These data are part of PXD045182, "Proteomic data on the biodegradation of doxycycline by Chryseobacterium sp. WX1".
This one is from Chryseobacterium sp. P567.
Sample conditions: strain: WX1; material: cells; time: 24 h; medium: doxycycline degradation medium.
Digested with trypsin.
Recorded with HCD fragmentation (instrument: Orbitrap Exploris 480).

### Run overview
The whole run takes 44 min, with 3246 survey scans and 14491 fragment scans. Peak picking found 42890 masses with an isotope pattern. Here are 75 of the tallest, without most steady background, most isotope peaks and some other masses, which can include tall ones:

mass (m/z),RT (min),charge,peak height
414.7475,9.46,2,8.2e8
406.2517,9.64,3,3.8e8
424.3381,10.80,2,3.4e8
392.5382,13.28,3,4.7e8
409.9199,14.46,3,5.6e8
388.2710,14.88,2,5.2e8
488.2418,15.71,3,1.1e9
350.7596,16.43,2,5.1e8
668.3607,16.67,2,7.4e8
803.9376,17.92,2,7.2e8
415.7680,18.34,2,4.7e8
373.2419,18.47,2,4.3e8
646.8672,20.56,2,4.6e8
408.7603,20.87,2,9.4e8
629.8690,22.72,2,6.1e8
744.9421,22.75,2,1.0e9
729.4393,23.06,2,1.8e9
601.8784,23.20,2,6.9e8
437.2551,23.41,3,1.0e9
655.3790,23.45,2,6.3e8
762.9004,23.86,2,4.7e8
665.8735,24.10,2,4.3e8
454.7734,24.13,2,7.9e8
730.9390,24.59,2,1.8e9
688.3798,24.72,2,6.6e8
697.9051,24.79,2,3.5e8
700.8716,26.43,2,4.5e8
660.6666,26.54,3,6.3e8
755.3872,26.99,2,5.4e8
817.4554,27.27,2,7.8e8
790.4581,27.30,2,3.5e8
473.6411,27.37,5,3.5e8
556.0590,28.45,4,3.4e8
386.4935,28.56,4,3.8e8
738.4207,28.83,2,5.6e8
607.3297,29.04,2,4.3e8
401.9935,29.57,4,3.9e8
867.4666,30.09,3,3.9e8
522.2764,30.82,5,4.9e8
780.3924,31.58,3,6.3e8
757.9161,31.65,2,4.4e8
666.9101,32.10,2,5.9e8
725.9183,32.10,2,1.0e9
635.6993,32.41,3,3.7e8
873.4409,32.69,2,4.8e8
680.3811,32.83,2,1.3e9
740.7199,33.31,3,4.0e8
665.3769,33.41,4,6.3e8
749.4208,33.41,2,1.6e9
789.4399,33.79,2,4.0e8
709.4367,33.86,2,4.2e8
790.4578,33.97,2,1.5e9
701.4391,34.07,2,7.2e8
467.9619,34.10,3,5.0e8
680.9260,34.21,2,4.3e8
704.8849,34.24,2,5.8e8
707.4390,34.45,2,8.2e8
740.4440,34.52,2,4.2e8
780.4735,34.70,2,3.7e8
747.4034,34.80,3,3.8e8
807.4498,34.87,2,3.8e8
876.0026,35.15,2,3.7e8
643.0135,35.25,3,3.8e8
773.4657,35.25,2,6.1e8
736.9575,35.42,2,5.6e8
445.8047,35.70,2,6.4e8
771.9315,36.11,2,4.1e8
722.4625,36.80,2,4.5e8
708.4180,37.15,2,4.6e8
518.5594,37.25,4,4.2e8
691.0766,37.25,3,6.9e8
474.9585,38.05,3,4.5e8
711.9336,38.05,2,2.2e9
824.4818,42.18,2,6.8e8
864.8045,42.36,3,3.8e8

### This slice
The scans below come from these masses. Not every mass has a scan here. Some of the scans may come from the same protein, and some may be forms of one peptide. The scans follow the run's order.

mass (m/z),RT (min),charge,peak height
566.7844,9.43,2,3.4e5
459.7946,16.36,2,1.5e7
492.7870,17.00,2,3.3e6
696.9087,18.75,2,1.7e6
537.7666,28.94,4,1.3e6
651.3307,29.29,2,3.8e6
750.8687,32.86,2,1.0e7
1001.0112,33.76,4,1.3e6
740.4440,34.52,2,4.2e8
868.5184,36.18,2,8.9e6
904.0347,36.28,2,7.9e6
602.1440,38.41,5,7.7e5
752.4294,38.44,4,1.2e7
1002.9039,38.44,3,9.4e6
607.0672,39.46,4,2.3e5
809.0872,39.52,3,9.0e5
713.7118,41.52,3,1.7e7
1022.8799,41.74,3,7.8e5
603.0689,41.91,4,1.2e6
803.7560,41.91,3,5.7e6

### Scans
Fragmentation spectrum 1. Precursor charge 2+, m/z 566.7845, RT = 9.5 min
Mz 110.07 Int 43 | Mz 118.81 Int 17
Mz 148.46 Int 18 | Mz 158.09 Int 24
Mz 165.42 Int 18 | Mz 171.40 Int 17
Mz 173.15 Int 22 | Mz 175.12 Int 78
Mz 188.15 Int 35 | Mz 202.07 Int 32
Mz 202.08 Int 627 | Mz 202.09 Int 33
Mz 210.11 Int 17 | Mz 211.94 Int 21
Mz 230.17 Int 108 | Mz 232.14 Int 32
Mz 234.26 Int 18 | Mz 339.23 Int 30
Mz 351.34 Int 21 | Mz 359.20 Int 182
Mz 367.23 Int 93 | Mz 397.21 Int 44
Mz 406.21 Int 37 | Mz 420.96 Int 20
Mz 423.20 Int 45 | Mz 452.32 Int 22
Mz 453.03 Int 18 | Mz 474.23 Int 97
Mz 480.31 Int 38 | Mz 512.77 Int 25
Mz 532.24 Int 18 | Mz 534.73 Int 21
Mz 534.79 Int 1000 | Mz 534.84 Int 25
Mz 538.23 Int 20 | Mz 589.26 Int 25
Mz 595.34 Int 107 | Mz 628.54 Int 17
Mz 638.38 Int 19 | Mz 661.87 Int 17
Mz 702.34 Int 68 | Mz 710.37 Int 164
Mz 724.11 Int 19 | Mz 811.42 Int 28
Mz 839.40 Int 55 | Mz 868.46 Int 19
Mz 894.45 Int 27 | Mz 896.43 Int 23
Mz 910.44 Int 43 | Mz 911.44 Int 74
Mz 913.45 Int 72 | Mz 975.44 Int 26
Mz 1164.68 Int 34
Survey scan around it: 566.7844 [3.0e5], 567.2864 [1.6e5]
Putative peptide: [+229.1629]-HIDDTM[+15.9949]R
ID confidence: near certain
Also possible: n/a
What each peak is: 110.07 (H immonium), 158.09 (y1-NH3), 175.12 (y1), 230.17 (cleaved tag), 339.23 (a1), 359.20 (y3-CH4SO), 367.23 (b1), 397.21 (b5-H2O²⁺), 406.21 (b5²⁺), 423.20 (y3), 452.32 (a2), 474.23 (y4-CH4SO), 480.31 (b2), 534.79 (prec-CH4SO²⁺), 538.23 (y4), 589.26 (y5-CH4SO), 595.34 (b3), 702.34 (y6-CH4SO), 710.37 (b4), 811.42 (b5), 894.45 (b6-CH4SO)

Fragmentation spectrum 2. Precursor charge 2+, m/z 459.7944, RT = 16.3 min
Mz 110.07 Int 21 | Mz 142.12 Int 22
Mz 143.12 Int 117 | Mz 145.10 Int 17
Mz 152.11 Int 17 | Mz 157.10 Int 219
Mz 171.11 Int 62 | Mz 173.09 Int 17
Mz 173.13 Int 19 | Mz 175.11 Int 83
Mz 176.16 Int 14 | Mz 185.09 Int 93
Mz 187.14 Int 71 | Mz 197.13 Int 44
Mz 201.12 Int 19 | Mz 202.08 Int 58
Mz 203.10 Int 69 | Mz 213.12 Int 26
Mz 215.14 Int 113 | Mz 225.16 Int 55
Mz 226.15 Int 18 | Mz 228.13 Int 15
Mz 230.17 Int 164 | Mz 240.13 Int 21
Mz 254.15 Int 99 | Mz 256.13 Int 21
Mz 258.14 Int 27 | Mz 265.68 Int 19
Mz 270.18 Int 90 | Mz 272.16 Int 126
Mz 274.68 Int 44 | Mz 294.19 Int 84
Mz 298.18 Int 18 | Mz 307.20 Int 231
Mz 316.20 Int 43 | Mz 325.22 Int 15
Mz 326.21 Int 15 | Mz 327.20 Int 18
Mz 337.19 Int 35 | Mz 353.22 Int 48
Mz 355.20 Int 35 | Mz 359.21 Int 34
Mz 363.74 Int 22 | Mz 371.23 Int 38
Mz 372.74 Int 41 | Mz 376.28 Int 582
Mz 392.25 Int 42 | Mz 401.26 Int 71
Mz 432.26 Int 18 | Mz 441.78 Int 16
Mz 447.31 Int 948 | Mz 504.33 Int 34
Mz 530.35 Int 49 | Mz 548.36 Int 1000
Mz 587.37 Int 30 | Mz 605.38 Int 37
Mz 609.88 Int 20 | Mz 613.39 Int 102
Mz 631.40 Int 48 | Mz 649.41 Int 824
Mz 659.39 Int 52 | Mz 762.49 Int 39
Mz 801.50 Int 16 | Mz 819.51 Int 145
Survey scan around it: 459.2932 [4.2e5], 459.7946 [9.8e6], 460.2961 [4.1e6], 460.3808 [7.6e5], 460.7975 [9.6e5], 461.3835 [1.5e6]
Putative peptide: VGLTTAK[+229.1629]
ID confidence: near certain
Also possible: n/a
What each peak is: 143.12 (internal GL-CO), 145.10 (internal TA-CO), 157.10 (b2), 171.11 (internal GL), 173.09 (internal TA), 175.11 (internal TT-CO), 185.09 (internal TT-H2O), 187.14 (internal LT-CO), 197.13 (internal LT-H2O), 203.10 (internal TT), 215.14 (internal LT), 230.17 (cleaved tag), 254.15 (internal GLT-H2O), 270.18 (b3), 272.16 (internal GLT), 316.20 (y4-H2O²⁺), 353.22 (b4-H2O), 371.23 (b4), 372.74 (y5-H2O²⁺), 376.28 (y1), 401.26 (y6-H2O²⁺), 447.31 (y2), 530.35 (y3-H2O), 548.36 (y3), 631.40 (y4-H2O), 649.41 (y4), 762.49 (y5), 801.50 (y6-H2O), 819.51 (y6)

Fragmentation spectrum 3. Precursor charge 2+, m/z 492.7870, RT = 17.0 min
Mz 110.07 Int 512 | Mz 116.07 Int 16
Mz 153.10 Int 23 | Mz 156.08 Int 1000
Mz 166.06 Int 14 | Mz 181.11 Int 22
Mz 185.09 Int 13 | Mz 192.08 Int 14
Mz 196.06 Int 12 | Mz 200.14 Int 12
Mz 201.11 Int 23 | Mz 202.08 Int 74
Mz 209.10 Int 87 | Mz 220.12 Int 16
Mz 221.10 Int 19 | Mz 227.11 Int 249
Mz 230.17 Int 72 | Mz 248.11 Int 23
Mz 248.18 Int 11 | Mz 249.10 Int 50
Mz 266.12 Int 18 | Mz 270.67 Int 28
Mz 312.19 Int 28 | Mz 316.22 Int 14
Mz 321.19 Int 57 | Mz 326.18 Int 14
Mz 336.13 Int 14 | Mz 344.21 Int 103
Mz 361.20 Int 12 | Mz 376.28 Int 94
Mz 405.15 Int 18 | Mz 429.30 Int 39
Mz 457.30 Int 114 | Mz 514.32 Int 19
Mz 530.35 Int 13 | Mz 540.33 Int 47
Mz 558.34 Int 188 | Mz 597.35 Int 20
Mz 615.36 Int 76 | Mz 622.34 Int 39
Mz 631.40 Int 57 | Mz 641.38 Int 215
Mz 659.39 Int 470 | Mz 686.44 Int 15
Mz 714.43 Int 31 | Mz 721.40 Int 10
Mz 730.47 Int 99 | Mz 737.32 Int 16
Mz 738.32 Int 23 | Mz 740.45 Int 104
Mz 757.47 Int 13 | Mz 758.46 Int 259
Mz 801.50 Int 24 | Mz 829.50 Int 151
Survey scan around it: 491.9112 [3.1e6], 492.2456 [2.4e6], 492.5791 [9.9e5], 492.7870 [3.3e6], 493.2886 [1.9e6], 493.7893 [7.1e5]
Putative peptide: [+229.1629]-NLTTVAH
ID confidence: near certain
Also possible: n/a
What each peak is: 110.07 (H immonium), 156.08 (y1), 209.10 (y2-H2O), 227.11 (y2), 230.17 (cleaved tag), 316.22 (a1), 326.18 (y3), 344.21 (b1), 429.30 (a2), 457.30 (b2), 530.35 (a3), 540.33 (b3-H2O), 558.34 (b3), 631.40 (a4), 641.38 (b4-H2O), 659.39 (b4), 730.47 (a5), 740.45 (b5-H2O), 758.46 (b5), 801.50 (a6), 829.50 (b6)

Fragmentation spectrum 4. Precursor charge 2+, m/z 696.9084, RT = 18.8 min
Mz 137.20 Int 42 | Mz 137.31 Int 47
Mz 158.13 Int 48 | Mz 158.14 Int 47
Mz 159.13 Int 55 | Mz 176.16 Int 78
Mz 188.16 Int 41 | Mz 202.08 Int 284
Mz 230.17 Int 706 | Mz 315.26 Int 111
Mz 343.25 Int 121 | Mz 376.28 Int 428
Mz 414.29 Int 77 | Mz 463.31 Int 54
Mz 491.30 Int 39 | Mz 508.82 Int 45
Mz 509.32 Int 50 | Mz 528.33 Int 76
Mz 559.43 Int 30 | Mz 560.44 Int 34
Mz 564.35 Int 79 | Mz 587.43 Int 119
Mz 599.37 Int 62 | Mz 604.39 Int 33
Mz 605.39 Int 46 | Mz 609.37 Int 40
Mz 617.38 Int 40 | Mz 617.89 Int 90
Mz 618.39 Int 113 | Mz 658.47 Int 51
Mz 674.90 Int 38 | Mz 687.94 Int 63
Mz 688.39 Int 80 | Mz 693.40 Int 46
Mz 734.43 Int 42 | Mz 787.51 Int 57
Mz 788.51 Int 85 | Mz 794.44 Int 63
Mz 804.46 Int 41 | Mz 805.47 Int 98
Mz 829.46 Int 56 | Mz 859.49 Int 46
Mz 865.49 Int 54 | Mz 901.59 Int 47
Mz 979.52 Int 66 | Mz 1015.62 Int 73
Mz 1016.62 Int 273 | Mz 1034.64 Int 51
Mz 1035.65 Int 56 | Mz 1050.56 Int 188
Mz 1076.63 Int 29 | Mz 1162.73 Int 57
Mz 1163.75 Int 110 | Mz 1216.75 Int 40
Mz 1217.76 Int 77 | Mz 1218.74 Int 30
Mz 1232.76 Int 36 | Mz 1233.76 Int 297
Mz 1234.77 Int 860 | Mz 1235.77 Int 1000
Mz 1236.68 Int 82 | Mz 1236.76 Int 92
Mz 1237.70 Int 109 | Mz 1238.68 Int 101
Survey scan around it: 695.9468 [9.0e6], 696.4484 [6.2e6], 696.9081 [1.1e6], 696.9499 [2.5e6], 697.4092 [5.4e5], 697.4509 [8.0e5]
Putative peptide: [+229.1629]-IANATETSK[+229.1629]
ID confidence: near certain
Also possible: n/a
What each peak is: 230.17 (cleaved tag), 315.26 (a1), 343.25 (b1), 376.28 (y1), 414.29 (b2), 463.31 (y2), 528.33 (b3), 564.35 (y3), 599.37 (b4), 688.39 (prec-NH3²⁺), 693.40 (y4), 794.44 (y5), 829.46 (b6), 865.49 (y6), 979.52 (y7), 1050.56 (y8)

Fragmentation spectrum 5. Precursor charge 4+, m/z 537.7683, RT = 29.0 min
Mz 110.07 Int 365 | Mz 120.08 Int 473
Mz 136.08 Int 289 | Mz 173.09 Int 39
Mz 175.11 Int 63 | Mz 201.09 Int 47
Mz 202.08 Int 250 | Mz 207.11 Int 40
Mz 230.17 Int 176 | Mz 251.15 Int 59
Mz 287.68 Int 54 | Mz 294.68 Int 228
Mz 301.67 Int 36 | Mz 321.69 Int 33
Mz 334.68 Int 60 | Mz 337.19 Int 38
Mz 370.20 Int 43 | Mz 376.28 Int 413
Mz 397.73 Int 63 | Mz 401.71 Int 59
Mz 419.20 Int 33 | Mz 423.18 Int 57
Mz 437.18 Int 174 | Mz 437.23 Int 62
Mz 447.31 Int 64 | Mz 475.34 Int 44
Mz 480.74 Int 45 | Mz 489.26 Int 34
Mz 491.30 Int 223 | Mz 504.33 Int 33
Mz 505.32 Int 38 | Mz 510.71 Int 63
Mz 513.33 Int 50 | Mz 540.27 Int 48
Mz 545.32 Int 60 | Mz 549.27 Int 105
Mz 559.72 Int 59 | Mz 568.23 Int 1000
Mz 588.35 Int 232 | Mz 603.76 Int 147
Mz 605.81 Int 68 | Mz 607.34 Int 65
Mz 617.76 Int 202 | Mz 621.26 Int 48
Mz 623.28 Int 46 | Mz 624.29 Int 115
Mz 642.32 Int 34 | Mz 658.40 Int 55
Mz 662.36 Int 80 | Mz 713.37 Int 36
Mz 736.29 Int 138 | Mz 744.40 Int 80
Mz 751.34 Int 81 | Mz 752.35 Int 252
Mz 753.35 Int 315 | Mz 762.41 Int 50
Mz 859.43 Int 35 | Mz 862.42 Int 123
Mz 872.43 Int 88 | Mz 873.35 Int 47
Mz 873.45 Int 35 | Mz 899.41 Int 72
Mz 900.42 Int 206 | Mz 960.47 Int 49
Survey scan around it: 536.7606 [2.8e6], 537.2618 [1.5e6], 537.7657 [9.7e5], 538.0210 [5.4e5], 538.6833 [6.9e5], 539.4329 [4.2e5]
Putative peptide: RFDSDDHFDVIVNPDK[+229.1629]
ID confidence: near certain
Also possible: n/a
What each peak is: 110.07 (H immonium), 120.08 (F immonium), 230.17 (cleaved tag), 294.68 (y3²⁺), 376.28 (y1), 419.20 (b3), 437.18 (b7²⁺), 491.30 (y2), 510.71 (b8²⁺), 568.23 (b9²⁺), 588.35 (y3), 617.76 (b10²⁺), 621.26 (b5), 736.29 (b6), 873.35 (b7)

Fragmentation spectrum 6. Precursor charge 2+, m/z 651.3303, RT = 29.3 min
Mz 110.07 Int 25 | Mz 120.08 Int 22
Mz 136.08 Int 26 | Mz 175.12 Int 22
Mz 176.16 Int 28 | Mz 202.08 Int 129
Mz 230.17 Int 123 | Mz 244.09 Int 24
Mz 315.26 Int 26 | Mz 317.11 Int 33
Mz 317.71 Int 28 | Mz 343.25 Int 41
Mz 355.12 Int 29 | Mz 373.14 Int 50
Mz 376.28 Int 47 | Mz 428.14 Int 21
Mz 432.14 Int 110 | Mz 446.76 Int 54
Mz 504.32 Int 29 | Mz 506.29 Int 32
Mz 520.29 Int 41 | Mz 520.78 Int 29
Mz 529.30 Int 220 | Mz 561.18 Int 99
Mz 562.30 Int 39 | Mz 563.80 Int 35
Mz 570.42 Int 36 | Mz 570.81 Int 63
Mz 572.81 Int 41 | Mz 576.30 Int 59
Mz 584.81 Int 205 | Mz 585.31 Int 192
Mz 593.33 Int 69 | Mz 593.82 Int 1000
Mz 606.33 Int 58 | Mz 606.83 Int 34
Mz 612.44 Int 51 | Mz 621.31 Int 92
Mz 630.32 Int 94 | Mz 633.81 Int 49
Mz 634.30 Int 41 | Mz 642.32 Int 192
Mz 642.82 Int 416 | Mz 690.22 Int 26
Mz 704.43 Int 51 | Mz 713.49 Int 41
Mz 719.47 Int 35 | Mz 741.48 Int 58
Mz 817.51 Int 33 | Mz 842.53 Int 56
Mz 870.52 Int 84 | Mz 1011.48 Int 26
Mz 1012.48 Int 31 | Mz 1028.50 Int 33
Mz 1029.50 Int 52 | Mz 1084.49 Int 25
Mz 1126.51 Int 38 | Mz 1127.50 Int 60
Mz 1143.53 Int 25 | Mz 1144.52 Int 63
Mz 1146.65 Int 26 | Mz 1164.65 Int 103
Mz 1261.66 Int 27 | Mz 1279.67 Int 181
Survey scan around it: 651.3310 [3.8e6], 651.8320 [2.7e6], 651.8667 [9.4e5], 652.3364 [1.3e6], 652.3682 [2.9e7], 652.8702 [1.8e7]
Putative peptide: not identified

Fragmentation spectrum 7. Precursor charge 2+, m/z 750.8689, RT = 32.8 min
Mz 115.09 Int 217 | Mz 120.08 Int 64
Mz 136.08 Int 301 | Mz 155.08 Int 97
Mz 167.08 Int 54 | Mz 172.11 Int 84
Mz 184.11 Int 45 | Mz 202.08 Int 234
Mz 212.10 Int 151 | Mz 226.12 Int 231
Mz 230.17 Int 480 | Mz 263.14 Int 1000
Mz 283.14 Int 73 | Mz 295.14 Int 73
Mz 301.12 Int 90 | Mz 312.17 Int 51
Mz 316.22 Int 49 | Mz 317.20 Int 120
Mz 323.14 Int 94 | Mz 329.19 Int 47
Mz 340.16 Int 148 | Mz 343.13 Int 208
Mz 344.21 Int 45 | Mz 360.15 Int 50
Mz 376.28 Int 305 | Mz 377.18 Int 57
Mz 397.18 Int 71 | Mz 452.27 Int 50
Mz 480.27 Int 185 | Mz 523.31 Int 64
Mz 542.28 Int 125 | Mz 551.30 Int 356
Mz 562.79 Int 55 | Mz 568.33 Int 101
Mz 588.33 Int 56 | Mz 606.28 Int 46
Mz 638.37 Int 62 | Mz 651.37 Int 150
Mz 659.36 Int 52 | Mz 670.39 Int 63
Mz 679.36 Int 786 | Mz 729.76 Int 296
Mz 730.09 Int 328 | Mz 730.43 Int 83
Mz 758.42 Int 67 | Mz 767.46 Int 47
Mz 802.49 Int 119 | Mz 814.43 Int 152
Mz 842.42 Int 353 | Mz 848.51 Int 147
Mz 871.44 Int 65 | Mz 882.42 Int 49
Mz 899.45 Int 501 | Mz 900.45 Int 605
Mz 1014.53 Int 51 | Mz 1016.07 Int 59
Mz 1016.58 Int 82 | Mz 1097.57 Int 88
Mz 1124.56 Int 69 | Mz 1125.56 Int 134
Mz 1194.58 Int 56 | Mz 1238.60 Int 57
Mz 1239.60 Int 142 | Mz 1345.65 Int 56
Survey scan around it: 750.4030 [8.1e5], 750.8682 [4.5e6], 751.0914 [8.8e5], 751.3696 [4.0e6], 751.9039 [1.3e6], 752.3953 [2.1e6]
Putative peptide: [+229.1629]-SYAQYGPQNPF
ID confidence: near certain
Also possible: n/a
What each peak is: 120.08 (F immonium), 136.08 (Y immonium), 230.17 (cleaved tag), 263.14 (y2), 283.14 (internal GPQ), 317.20 (b1), 340.16 (internal PQN), 360.15 (y3-NH3), 377.18 (y3), 397.18 (internal GPQN), 452.27 (a2), 480.27 (b2), 523.31 (a3), 551.30 (b3), 651.37 (a4), 679.36 (b4), 814.43 (a5), 842.42 (b5), 882.42 (b6-NH3), 899.45 (b6), 1124.56 (b8), 1238.60 (b9)

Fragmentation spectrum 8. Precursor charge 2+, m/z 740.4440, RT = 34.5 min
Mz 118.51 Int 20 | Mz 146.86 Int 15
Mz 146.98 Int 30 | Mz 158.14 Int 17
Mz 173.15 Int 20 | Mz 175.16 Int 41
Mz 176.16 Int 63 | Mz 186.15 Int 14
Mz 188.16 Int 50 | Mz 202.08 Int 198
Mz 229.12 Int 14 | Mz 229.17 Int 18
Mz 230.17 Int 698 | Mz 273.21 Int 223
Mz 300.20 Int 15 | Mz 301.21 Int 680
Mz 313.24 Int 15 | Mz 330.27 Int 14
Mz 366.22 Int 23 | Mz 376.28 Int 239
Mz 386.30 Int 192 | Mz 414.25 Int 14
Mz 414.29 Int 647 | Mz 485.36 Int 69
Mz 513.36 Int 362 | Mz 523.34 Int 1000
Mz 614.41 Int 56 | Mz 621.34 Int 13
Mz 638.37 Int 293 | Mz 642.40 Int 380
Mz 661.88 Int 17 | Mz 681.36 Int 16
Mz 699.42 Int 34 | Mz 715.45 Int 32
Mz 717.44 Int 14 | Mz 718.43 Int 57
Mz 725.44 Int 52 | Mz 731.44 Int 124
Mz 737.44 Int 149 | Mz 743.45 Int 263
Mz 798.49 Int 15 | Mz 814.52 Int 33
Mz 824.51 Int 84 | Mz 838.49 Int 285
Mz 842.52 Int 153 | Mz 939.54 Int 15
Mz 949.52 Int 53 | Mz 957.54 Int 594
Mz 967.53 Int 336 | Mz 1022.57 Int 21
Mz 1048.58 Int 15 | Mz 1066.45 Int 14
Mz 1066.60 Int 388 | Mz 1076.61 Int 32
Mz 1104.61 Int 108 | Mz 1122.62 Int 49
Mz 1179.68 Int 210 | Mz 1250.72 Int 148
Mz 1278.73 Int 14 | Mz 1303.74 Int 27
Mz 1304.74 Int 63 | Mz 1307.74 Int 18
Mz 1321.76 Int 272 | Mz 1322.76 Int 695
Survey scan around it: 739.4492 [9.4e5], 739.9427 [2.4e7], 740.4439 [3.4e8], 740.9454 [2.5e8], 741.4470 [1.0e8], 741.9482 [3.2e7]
Putative peptide: [+229.1629]-AIVETVDFK[+229.1629]
ID confidence: near certain
Also possible: n/a
What each peak is: 229.12 (internal VE), 230.17 (cleaved tag), 273.21 (a1), 301.21 (b1), 376.28 (y1), 386.30 (a2), 414.29 (b2), 485.36 (a3), 513.36 (b3), 523.34 (y2), 614.41 (a4), 621.34 (y3-NH3), 638.37 (y3), 642.40 (b4), 715.45 (a5), 725.44 (b5-H2O), 731.44 (prec-H2O²⁺), 737.44 (y4), 743.45 (b5), 814.52 (a6), 824.51 (b6-H2O), 838.49 (y5), 842.52 (b6), 939.54 (b7-H2O), 949.52 (y6-H2O), 957.54 (b7), 967.53 (y6), 1048.58 (y7-H2O), 1066.60 (y7), 1104.61 (b8), 1179.68 (y8)

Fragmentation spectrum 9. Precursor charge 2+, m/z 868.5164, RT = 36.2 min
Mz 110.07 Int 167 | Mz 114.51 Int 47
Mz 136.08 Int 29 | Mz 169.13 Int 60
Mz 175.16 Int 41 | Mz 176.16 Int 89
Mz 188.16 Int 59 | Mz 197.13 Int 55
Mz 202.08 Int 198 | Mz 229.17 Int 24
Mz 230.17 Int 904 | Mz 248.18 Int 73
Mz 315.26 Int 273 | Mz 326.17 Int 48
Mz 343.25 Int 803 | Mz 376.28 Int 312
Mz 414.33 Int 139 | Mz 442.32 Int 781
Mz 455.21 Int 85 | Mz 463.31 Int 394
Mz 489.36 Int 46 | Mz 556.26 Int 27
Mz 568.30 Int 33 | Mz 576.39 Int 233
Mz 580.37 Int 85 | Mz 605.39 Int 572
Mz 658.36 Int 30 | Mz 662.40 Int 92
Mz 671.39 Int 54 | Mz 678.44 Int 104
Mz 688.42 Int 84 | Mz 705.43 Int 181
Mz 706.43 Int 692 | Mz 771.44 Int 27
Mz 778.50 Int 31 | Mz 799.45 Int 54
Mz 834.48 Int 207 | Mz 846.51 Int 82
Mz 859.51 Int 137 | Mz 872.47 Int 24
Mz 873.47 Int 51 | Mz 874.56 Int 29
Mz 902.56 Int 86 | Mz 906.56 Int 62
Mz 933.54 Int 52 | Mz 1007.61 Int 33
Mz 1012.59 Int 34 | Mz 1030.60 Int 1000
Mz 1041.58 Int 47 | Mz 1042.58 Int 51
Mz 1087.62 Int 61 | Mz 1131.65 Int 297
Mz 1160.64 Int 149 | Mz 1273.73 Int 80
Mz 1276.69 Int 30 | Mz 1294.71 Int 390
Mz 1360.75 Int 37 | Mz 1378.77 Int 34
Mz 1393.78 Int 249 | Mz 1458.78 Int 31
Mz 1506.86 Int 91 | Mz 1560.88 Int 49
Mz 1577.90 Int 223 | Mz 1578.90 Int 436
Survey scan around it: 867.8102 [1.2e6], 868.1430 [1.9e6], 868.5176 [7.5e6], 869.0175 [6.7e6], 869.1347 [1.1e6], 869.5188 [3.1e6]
Putative peptide: [+229.1629]-LVYTPVEEISK[+229.1629]
ID confidence: near certain
Also possible: n/a
What each peak is: 136.08 (Y immonium), 169.13 (internal PV-CO), 197.13 (internal PV), 230.17 (cleaved tag), 315.26 (a1), 326.17 (internal PVE), 343.25 (b1), 376.28 (y1), 414.33 (a2), 442.32 (b2), 455.21 (internal PVEE), 463.31 (y2), 568.30 (internal PVEEI), 576.39 (y3), 605.39 (b3), 678.44 (a4), 688.42 (b4-H2O), 705.43 (y4), 706.43 (b4), 834.48 (y5), 859.51 (prec-H2O²⁺), 874.56 (a6), 902.56 (b6), 933.54 (y6), 1012.59 (y7-H2O), 1030.60 (y7), 1131.65 (y8), 1160.64 (b8), 1273.73 (b9), 1276.69 (y9-H2O), 1294.71 (y9), 1360.75 (b10), 1393.78 (y10)

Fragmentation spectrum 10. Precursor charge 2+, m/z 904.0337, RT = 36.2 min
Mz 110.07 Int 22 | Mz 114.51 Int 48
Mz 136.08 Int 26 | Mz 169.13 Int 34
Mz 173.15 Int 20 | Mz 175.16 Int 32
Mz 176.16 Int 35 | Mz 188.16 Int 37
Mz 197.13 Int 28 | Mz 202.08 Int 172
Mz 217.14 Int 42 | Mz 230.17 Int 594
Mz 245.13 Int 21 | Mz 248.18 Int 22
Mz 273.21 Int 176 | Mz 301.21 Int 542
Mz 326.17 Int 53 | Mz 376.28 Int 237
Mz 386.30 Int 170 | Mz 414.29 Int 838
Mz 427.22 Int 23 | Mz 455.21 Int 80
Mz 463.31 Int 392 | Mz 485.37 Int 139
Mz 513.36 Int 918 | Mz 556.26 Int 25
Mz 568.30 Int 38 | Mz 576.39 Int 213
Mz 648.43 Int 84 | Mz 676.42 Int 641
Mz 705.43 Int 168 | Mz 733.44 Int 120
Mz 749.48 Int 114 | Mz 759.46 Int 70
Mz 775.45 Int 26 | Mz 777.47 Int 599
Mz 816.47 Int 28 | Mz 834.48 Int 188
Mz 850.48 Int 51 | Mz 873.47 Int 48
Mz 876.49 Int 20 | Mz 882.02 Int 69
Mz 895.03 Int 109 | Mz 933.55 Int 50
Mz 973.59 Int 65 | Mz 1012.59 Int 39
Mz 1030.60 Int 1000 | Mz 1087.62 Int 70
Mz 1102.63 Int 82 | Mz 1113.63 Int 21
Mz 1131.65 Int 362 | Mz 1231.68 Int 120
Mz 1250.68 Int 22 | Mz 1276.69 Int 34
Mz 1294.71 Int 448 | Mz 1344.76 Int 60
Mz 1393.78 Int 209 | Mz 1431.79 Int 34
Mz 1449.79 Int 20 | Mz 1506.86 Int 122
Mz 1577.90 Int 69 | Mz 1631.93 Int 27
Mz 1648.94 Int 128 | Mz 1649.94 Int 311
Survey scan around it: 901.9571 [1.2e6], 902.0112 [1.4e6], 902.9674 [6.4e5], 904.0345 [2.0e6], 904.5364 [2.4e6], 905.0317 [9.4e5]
Against scan 9, the neutral mass is about 71.03 Da heavier. Recurring here: that scan's y3, y4, y5, y6, y7, y8, y9 and y10. Shifted by that mass: scan 9's b1 to 414.29 (b2 here), b2 to 513.36 (b3 here), b3 to 676.42 (b4 here), b4 to 777.47 (b5 here), b6 to 973.59 (b7 here).
Putative peptide: [+229.1629]-ALVYTPVEEISK[+229.1629]
ID confidence: near certain
Also possible: n/a
What each peak is: 136.08 (Y immonium), 169.13 (internal PV-CO), 197.13 (internal PV), 230.17 (cleaved tag), 273.21 (a1), 301.21 (b1), 326.17 (internal PVE), 376.28 (y1), 386.30 (a2), 414.29 (b2), 427.22 (internal TPVE), 455.21 (internal PVEE), 463.31 (y2), 485.37 (a3), 513.36 (b3), 568.30 (internal PVEEI), 576.39 (y3), 648.43 (a4), 676.42 (b4), 705.43 (y4), 749.48 (a5), 759.46 (b5-H2O), 777.47 (b5), 816.47 (y5-H2O), 834.48 (y5), 895.03 (prec-H2O²⁺), 933.55 (y6), 973.59 (b7), 1012.59 (y7-H2O), 1030.60 (y7), 1102.63 (b8), 1113.63 (y8-H2O), 1131.65 (y8), 1231.68 (b9), 1276.69 (y9-H2O), 1294.71 (y9), 1344.76 (b10), 1393.78 (y10), 1431.79 (b11), 1506.86 (y11)

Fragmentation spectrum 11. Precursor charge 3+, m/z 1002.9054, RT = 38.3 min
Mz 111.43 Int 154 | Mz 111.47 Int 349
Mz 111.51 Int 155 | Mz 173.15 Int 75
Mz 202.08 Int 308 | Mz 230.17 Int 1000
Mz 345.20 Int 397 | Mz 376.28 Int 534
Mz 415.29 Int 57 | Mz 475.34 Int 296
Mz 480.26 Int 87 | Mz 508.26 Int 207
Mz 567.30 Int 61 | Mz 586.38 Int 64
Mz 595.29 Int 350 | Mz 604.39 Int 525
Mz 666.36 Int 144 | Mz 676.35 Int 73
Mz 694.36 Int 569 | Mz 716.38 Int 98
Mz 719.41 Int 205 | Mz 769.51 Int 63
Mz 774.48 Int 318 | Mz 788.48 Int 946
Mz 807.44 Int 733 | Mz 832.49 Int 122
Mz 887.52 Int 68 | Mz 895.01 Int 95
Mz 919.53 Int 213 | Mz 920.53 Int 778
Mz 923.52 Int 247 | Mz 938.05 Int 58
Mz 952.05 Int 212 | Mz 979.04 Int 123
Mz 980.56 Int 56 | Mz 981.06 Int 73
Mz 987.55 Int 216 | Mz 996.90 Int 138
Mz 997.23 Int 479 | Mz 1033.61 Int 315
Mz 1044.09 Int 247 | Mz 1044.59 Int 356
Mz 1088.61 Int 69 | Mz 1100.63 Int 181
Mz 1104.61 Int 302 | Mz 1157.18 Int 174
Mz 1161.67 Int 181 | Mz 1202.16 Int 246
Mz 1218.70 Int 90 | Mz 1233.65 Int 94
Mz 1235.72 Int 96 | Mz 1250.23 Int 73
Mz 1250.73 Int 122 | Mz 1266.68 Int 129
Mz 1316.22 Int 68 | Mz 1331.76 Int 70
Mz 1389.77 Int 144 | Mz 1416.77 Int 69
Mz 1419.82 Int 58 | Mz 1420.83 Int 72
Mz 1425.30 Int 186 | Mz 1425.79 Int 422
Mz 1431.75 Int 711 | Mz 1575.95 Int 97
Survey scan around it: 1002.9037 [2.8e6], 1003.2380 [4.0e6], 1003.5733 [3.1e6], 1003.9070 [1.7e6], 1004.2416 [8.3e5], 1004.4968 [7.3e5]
Putative peptide: [+229.1629]-DYSVLLLQGK[+229.1629]PTEGQSLDEVK[+229.1629]
ID confidence: near certain
Also possible: n/a
What each peak is: 230.17 (cleaved tag), 345.20 (b1), 376.28 (y1), 415.29 (internal GK[+229.1629]), 475.34 (y2), 480.26 (a2), 508.26 (b2), 567.30 (a3), 586.38 (y3-H2O), 595.29 (b3), 604.39 (y3), 666.36 (a4), 676.35 (b4-H2O), 694.36 (b4), 716.38 (y11²⁺), 719.41 (y4), 788.48 (b10²⁺), 807.44 (b5), 832.49 (y5), 887.52 (b12²⁺), 895.01 (y12²⁺), 919.53 (y6), 920.53 (b6), 923.52 (y13²⁺), 952.05 (b13²⁺), 979.04 (y14-NH3²⁺), 980.56 (b14²⁺), 981.06 (b14²⁺ M+1), 987.55 (y14²⁺), 996.90 (prec-H2O³⁺), 997.23 (prec-NH3³⁺), 1033.61 (b7), 1044.09 (y15²⁺), 1044.59 (b15²⁺), 1100.63 (y16²⁺), 1104.61 (y8), 1157.18 (y17²⁺), 1161.67 (b8), 1202.16 (b18²⁺), 1218.70 (b9), 1233.65 (y9), 1250.23 (y19²⁺), 1250.73 (y19²⁺ M+1), 1266.68 (b19²⁺), 1316.22 (b20²⁺), 1331.76 (y20²⁺), 1431.75 (y11), 1575.95 (b10)

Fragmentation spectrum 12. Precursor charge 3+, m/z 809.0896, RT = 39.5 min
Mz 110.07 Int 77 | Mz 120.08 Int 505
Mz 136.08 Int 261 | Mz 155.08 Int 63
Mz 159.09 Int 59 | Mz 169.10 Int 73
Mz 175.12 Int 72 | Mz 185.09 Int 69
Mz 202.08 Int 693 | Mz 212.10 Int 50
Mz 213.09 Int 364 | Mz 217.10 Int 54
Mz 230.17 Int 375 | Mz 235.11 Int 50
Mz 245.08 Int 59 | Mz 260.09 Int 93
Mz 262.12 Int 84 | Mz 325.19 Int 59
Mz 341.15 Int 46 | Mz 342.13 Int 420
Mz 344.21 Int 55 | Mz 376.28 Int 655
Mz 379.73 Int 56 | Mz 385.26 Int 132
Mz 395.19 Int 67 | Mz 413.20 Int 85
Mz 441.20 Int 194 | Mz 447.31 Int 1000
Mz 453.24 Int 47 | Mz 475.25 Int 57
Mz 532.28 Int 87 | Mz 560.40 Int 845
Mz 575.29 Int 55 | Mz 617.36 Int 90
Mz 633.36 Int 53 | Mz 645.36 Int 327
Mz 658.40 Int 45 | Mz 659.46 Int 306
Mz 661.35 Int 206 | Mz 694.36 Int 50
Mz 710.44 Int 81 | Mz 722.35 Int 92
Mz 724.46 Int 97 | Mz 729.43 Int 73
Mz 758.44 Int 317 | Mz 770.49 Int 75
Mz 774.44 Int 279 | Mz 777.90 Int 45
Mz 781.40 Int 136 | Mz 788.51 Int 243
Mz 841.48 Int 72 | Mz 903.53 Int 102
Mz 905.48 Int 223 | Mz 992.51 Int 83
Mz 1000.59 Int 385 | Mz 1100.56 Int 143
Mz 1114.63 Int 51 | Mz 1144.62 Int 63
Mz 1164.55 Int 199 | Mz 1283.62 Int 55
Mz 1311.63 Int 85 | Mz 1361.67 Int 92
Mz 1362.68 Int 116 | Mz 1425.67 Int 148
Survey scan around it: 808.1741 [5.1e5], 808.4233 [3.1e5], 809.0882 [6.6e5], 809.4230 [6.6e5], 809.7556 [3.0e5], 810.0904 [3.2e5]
Putative peptide: [+229.1629]-NMGIIM[+15.9949]SGDFNPDEVIAK[+229.1629]
ID confidence: near certain
Also possible: n/a
What each peak is: 120.08 (F immonium), 185.09 (internal PD-CO), 212.10 (internal NP), 213.09 (internal PD), 230.17 (cleaved tag), 245.08 (internal DE), 260.09 (internal SGD), 262.12 (internal FN), 342.13 (internal PDE), 344.21 (b1), 376.28 (y1), 441.20 (internal PDEV), 447.31 (y2), 475.25 (b2), 532.28 (b3), 560.40 (y3), 617.36 (a4), 645.36 (b4), 659.46 (y4), 758.44 (b5), 770.49 (y5-H2O), 788.51 (y5), 841.48 (b6-CH4SO), 903.53 (y6), 905.48 (b6), 992.51 (b7), 1000.59 (y7), 1100.56 (b9-CH4SO), 1114.63 (y8), 1164.55 (b9), 1283.62 (a10), 1311.63 (b10), 1361.67 (b11-CH4SO), 1362.68 (b11-CH4SO M+1), 1425.67 (b11)

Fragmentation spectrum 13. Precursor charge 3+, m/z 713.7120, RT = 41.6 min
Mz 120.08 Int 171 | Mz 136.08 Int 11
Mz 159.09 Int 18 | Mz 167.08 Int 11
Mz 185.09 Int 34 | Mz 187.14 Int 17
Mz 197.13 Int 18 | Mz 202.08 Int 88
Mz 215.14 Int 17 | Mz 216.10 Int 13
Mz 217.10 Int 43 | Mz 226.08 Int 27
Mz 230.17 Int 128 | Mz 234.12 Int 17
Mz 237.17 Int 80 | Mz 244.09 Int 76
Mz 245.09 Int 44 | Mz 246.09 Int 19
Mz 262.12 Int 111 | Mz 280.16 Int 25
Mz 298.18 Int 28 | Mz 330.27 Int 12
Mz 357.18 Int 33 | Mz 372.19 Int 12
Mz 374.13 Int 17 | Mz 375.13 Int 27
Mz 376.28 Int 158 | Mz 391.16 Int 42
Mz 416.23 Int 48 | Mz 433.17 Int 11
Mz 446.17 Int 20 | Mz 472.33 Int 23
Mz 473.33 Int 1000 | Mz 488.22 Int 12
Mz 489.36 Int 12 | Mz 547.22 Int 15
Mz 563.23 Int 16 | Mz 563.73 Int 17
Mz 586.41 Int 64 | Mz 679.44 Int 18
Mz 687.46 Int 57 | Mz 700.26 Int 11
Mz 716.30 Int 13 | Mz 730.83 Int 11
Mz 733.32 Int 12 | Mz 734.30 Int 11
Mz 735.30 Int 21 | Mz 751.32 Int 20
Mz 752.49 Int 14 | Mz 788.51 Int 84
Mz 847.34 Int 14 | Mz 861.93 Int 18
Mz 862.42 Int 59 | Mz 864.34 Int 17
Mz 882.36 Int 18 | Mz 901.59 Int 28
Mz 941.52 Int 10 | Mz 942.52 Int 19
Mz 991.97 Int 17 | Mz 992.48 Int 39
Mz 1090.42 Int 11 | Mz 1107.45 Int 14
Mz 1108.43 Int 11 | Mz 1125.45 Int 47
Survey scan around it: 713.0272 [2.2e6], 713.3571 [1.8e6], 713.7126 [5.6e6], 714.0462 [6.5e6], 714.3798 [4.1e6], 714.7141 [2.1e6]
Putative peptide: FNESTTAMNELLTTLPK[+229.1629]
ID confidence: near certain
Also possible: n/a
What each peak is: 120.08 (F immonium), 187.14 (internal LT-CO), 197.13 (internal LT-H2O), 215.14 (internal LT), 216.10 (internal NE-CO), 226.08 (internal NE-H2O), 230.17 (cleaved tag), 234.12 (a2), 237.17 (y2²⁺), 244.09 (internal NE), 245.09 (b2-NH3), 246.09 (internal MN), 262.12 (b2), 357.18 (internal NEL), 374.13 (b3-NH3), 375.13 (internal MNE), 376.28 (y1), 391.16 (b3), 446.17 (internal AMNE), 473.33 (y2), 488.22 (internal MNEL), 586.41 (y3), 687.46 (y4), 733.32 (b7-H2O), 734.30 (b7-NH3), 751.32 (b7), 788.51 (y5), 882.36 (b8), 901.59 (y6), 1107.45 (b10-H2O), 1108.43 (b10-NH3), 1125.45 (b10)

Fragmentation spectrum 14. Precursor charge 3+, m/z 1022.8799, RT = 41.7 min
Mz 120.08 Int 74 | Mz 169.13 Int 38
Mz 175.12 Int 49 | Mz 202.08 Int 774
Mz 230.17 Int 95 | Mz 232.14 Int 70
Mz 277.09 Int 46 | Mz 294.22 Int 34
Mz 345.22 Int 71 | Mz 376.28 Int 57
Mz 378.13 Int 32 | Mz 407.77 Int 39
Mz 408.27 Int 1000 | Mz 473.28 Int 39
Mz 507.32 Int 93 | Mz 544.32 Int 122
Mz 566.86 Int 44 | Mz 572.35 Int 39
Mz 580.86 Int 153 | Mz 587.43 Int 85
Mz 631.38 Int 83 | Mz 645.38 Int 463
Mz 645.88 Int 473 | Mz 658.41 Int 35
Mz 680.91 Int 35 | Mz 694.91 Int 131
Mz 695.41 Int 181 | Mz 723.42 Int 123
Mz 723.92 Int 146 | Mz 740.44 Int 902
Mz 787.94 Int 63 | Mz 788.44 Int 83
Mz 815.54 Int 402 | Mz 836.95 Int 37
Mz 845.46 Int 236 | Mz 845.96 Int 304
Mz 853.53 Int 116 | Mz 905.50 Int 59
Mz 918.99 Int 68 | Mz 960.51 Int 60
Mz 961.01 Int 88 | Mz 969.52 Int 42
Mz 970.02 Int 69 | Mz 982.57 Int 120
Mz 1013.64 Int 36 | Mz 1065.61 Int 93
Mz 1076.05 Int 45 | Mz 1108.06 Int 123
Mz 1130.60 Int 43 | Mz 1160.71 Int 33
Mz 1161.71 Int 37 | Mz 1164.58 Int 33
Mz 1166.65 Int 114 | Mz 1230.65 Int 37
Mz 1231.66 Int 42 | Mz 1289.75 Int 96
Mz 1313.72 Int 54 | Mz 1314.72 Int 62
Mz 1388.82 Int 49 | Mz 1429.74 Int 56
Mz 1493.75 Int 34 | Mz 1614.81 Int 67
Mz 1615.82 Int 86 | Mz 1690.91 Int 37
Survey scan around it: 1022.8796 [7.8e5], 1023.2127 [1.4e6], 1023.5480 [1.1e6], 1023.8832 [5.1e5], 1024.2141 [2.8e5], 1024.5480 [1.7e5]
Putative peptide: [+229.1629]-K[+229.1629]IDPTFEVGEDFTM[+15.9949]EIPVAQLGR
ID confidence: near certain
Also possible: n/a
What each peak is: 120.08 (F immonium), 175.12 (y1), 230.17 (cleaved tag), 232.14 (y2), 277.09 (internal M[+15.9949]E), 294.22 (b1²⁺), 345.22 (y3), 378.13 (internal TM[+15.9949]E), 408.27 (b3²⁺), 473.28 (y4), 507.32 (b5²⁺), 544.32 (y5), 580.86 (b6²⁺), 587.43 (b1), 645.38 (b7²⁺), 645.88 (b7²⁺ M+1), 694.91 (b8²⁺), 695.41 (b8²⁺ M+1), 723.42 (b9²⁺), 723.92 (b9²⁺ M+1), 740.44 (y7), 787.94 (b10²⁺), 788.44 (b10²⁺ M+1), 815.54 (b3), 836.95 (b11-NH3²⁺), 845.46 (b11²⁺), 845.96 (b11²⁺ M+1), 853.53 (y8), 918.99 (b12²⁺), 960.51 (b13-H2O²⁺), 961.01 (b13-NH3²⁺), 969.52 (b13²⁺), 970.02 (b13²⁺ M+1), 982.57 (y9), 1013.64 (b5), 1065.61 (y10-CH4SO), 1160.71 (b6), 1161.71 (b6 M+1), 1166.65 (y11-CH4SO), 1230.65 (y11), 1231.66 (y11 M+1), 1289.75 (b7), 1313.72 (y12-CH4SO), 1314.72 (y12-CH4SO M+1), 1388.82 (b8), 1614.81 (y15-CH4SO), 1615.82 (y15-CH4SO M+1)

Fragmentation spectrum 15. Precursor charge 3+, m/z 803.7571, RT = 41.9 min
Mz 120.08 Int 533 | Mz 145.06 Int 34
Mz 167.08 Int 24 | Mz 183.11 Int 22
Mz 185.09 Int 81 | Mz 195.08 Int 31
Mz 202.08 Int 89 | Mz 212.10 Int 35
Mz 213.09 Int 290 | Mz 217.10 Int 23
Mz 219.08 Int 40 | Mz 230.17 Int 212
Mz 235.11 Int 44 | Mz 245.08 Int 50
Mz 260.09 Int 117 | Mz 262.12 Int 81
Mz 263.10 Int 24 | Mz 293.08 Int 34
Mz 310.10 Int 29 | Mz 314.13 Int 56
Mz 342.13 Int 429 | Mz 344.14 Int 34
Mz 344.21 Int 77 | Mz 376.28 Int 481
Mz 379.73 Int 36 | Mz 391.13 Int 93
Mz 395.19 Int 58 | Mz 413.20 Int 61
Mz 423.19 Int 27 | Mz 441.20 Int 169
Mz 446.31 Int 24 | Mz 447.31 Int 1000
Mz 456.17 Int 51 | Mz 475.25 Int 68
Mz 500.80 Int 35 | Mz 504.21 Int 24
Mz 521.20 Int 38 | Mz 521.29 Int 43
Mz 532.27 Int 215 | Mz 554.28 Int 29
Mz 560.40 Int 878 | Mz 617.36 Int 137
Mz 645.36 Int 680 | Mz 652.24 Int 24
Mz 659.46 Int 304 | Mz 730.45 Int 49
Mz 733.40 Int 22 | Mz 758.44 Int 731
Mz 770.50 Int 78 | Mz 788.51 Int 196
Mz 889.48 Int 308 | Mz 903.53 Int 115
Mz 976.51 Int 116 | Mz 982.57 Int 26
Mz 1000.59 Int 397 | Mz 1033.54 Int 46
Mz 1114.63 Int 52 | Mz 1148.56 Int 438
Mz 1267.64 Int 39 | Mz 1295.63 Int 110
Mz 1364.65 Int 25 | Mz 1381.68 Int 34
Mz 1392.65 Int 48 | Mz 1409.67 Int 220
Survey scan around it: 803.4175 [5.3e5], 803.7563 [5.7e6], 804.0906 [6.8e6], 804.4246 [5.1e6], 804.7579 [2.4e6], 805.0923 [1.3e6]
Compared with scan 12, this peptide measures about 16.00 Da lighter. The peaks in common include scan 12's y1, y2, y3, y4, y5, y6, y7 and y8. Shifted by that mass: that scan's b6 to 889.48, b7 to 976.51, b9 to 1148.56, b10 to 1295.63, b11 to 1409.67.
Putative peptide: [+229.1629]-NMGIIMSGDFNPDEVIAK[+229.1629]
ID confidence: near certain
Also possible: n/a
What each peak is: 120.08 (F immonium), 145.06 (internal SG), 185.09 (internal PD-CO), 212.10 (internal NP), 213.09 (internal PD), 219.08 (internal MS), 230.17 (cleaved tag), 235.11 (internal DF-CO), 245.08 (internal DE), 260.09 (internal SGD), 262.12 (internal FN), 263.10 (internal DF), 342.13 (internal PDE), 344.14 (internal DEV), 344.21 (b1), 376.28 (y1), 391.13 (internal MSGD), 441.20 (internal PDEV), 447.31 (y2), 456.17 (internal NPDE), 475.25 (b2), 500.80 (y7²⁺), 532.27 (b3), 554.28 (internal PDEVI), 560.40 (y3), 617.36 (a4), 645.36 (b4), 659.46 (y4), 730.45 (a5), 758.44 (b5), 770.50 (y5-H2O), 788.51 (y5), 889.48 (b6), 903.53 (y6), 976.51 (b7), 982.57 (y7-H2O), 1000.59 (y7), 1033.54 (b8), 1114.63 (y8), 1148.56 (b9), 1267.64 (a10), 1295.63 (b10), 1381.68 (a11), 1392.65 (b11-NH3), 1409.67 (b11)

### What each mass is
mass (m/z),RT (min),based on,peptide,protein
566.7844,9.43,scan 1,[+229.1629]-HIDDTM[+15.9949]R,nadB
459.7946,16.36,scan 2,VGLTTAK[+229.1629],nusA
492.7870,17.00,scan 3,[+229.1629]-NLTTVAH,nadB
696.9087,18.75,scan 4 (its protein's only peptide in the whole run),[+229.1629]-IANATETSK[+229.1629],rnc (rests on one peptide)
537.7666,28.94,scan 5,RFDSDDHFDVIVNPDK[+229.1629],nusA
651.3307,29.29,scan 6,no label,-
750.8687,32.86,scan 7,[+229.1629]-SYAQYGPQNPF,Insulinase family protein (A0A411DTD9)
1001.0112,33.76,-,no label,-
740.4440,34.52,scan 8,[+229.1629]-AIVETVDFK[+229.1629],nusA
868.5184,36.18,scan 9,[+229.1629]-LVYTPVEEISK[+229.1629],nusA
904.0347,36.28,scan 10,[+229.1629]-ALVYTPVEEISK[+229.1629],nusA
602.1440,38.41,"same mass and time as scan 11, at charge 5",[+229.1629]-DYSVLLLQGK[+229.1629]PTEGQSLDEVK[+229.1629],Insulinase family protein (A0A411DTD9)
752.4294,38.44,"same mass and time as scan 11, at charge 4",[+229.1629]-DYSVLLLQGK[+229.1629]PTEGQSLDEVK[+229.1629],Insulinase family protein (A0A411DTD9)
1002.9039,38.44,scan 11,[+229.1629]-DYSVLLLQGK[+229.1629]PTEGQSLDEVK[+229.1629],Insulinase family protein (A0A411DTD9)
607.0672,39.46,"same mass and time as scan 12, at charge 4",[+229.1629]-NMGIIM[+15.9949]SGDFNPDEVIAK[+229.1629],Insulinase family protein (A0A411DTD9)
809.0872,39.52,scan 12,[+229.1629]-NMGIIM[+15.9949]SGDFNPDEVIAK[+229.1629],Insulinase family protein (A0A411DTD9)
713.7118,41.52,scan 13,FNESTTAMNELLTTLPK[+229.1629],Insulinase family protein (A0A411DTD9)
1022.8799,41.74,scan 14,[+229.1629]-K[+229.1629]IDPTFEVGEDFTM[+15.9949]EIPVAQLGR,nusA
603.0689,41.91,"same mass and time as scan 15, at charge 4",[+229.1629]-NMGIIMSGDFNPDEVIAK[+229.1629],Insulinase family protein (A0A411DTD9)
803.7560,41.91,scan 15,[+229.1629]-NMGIIMSGDFNPDEVIAK[+229.1629],Insulinase family protein (A0A411DTD9)

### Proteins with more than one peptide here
- Scans 1 and 3: 2 peptides of L-aspartate oxidase (nadB, A0A411DR77, Chryseobacterium indologenes). These scans cover residues 65-71 and 495-501 of its 523 residues.
- Scans 2, 5, 8, 9, 10 and 14: 6 peptides of Transcription termination/antitermination protein NusA (nusA, A0A1Z3W725, Chryseobacterium indologenes). These scans cover residues 39-54, 85-107, 184-192, 308-319 and 371-377 of its 411 residues.
- Scans 7, 11, 12, 13 and 15: 4 peptides of Insulinase family protein (EU348_21315, A0A411DTD9, Chryseobacterium indologenes). These scans cover residues 279-296, 390-410, 689-699 and 859-875 of its 979 residues.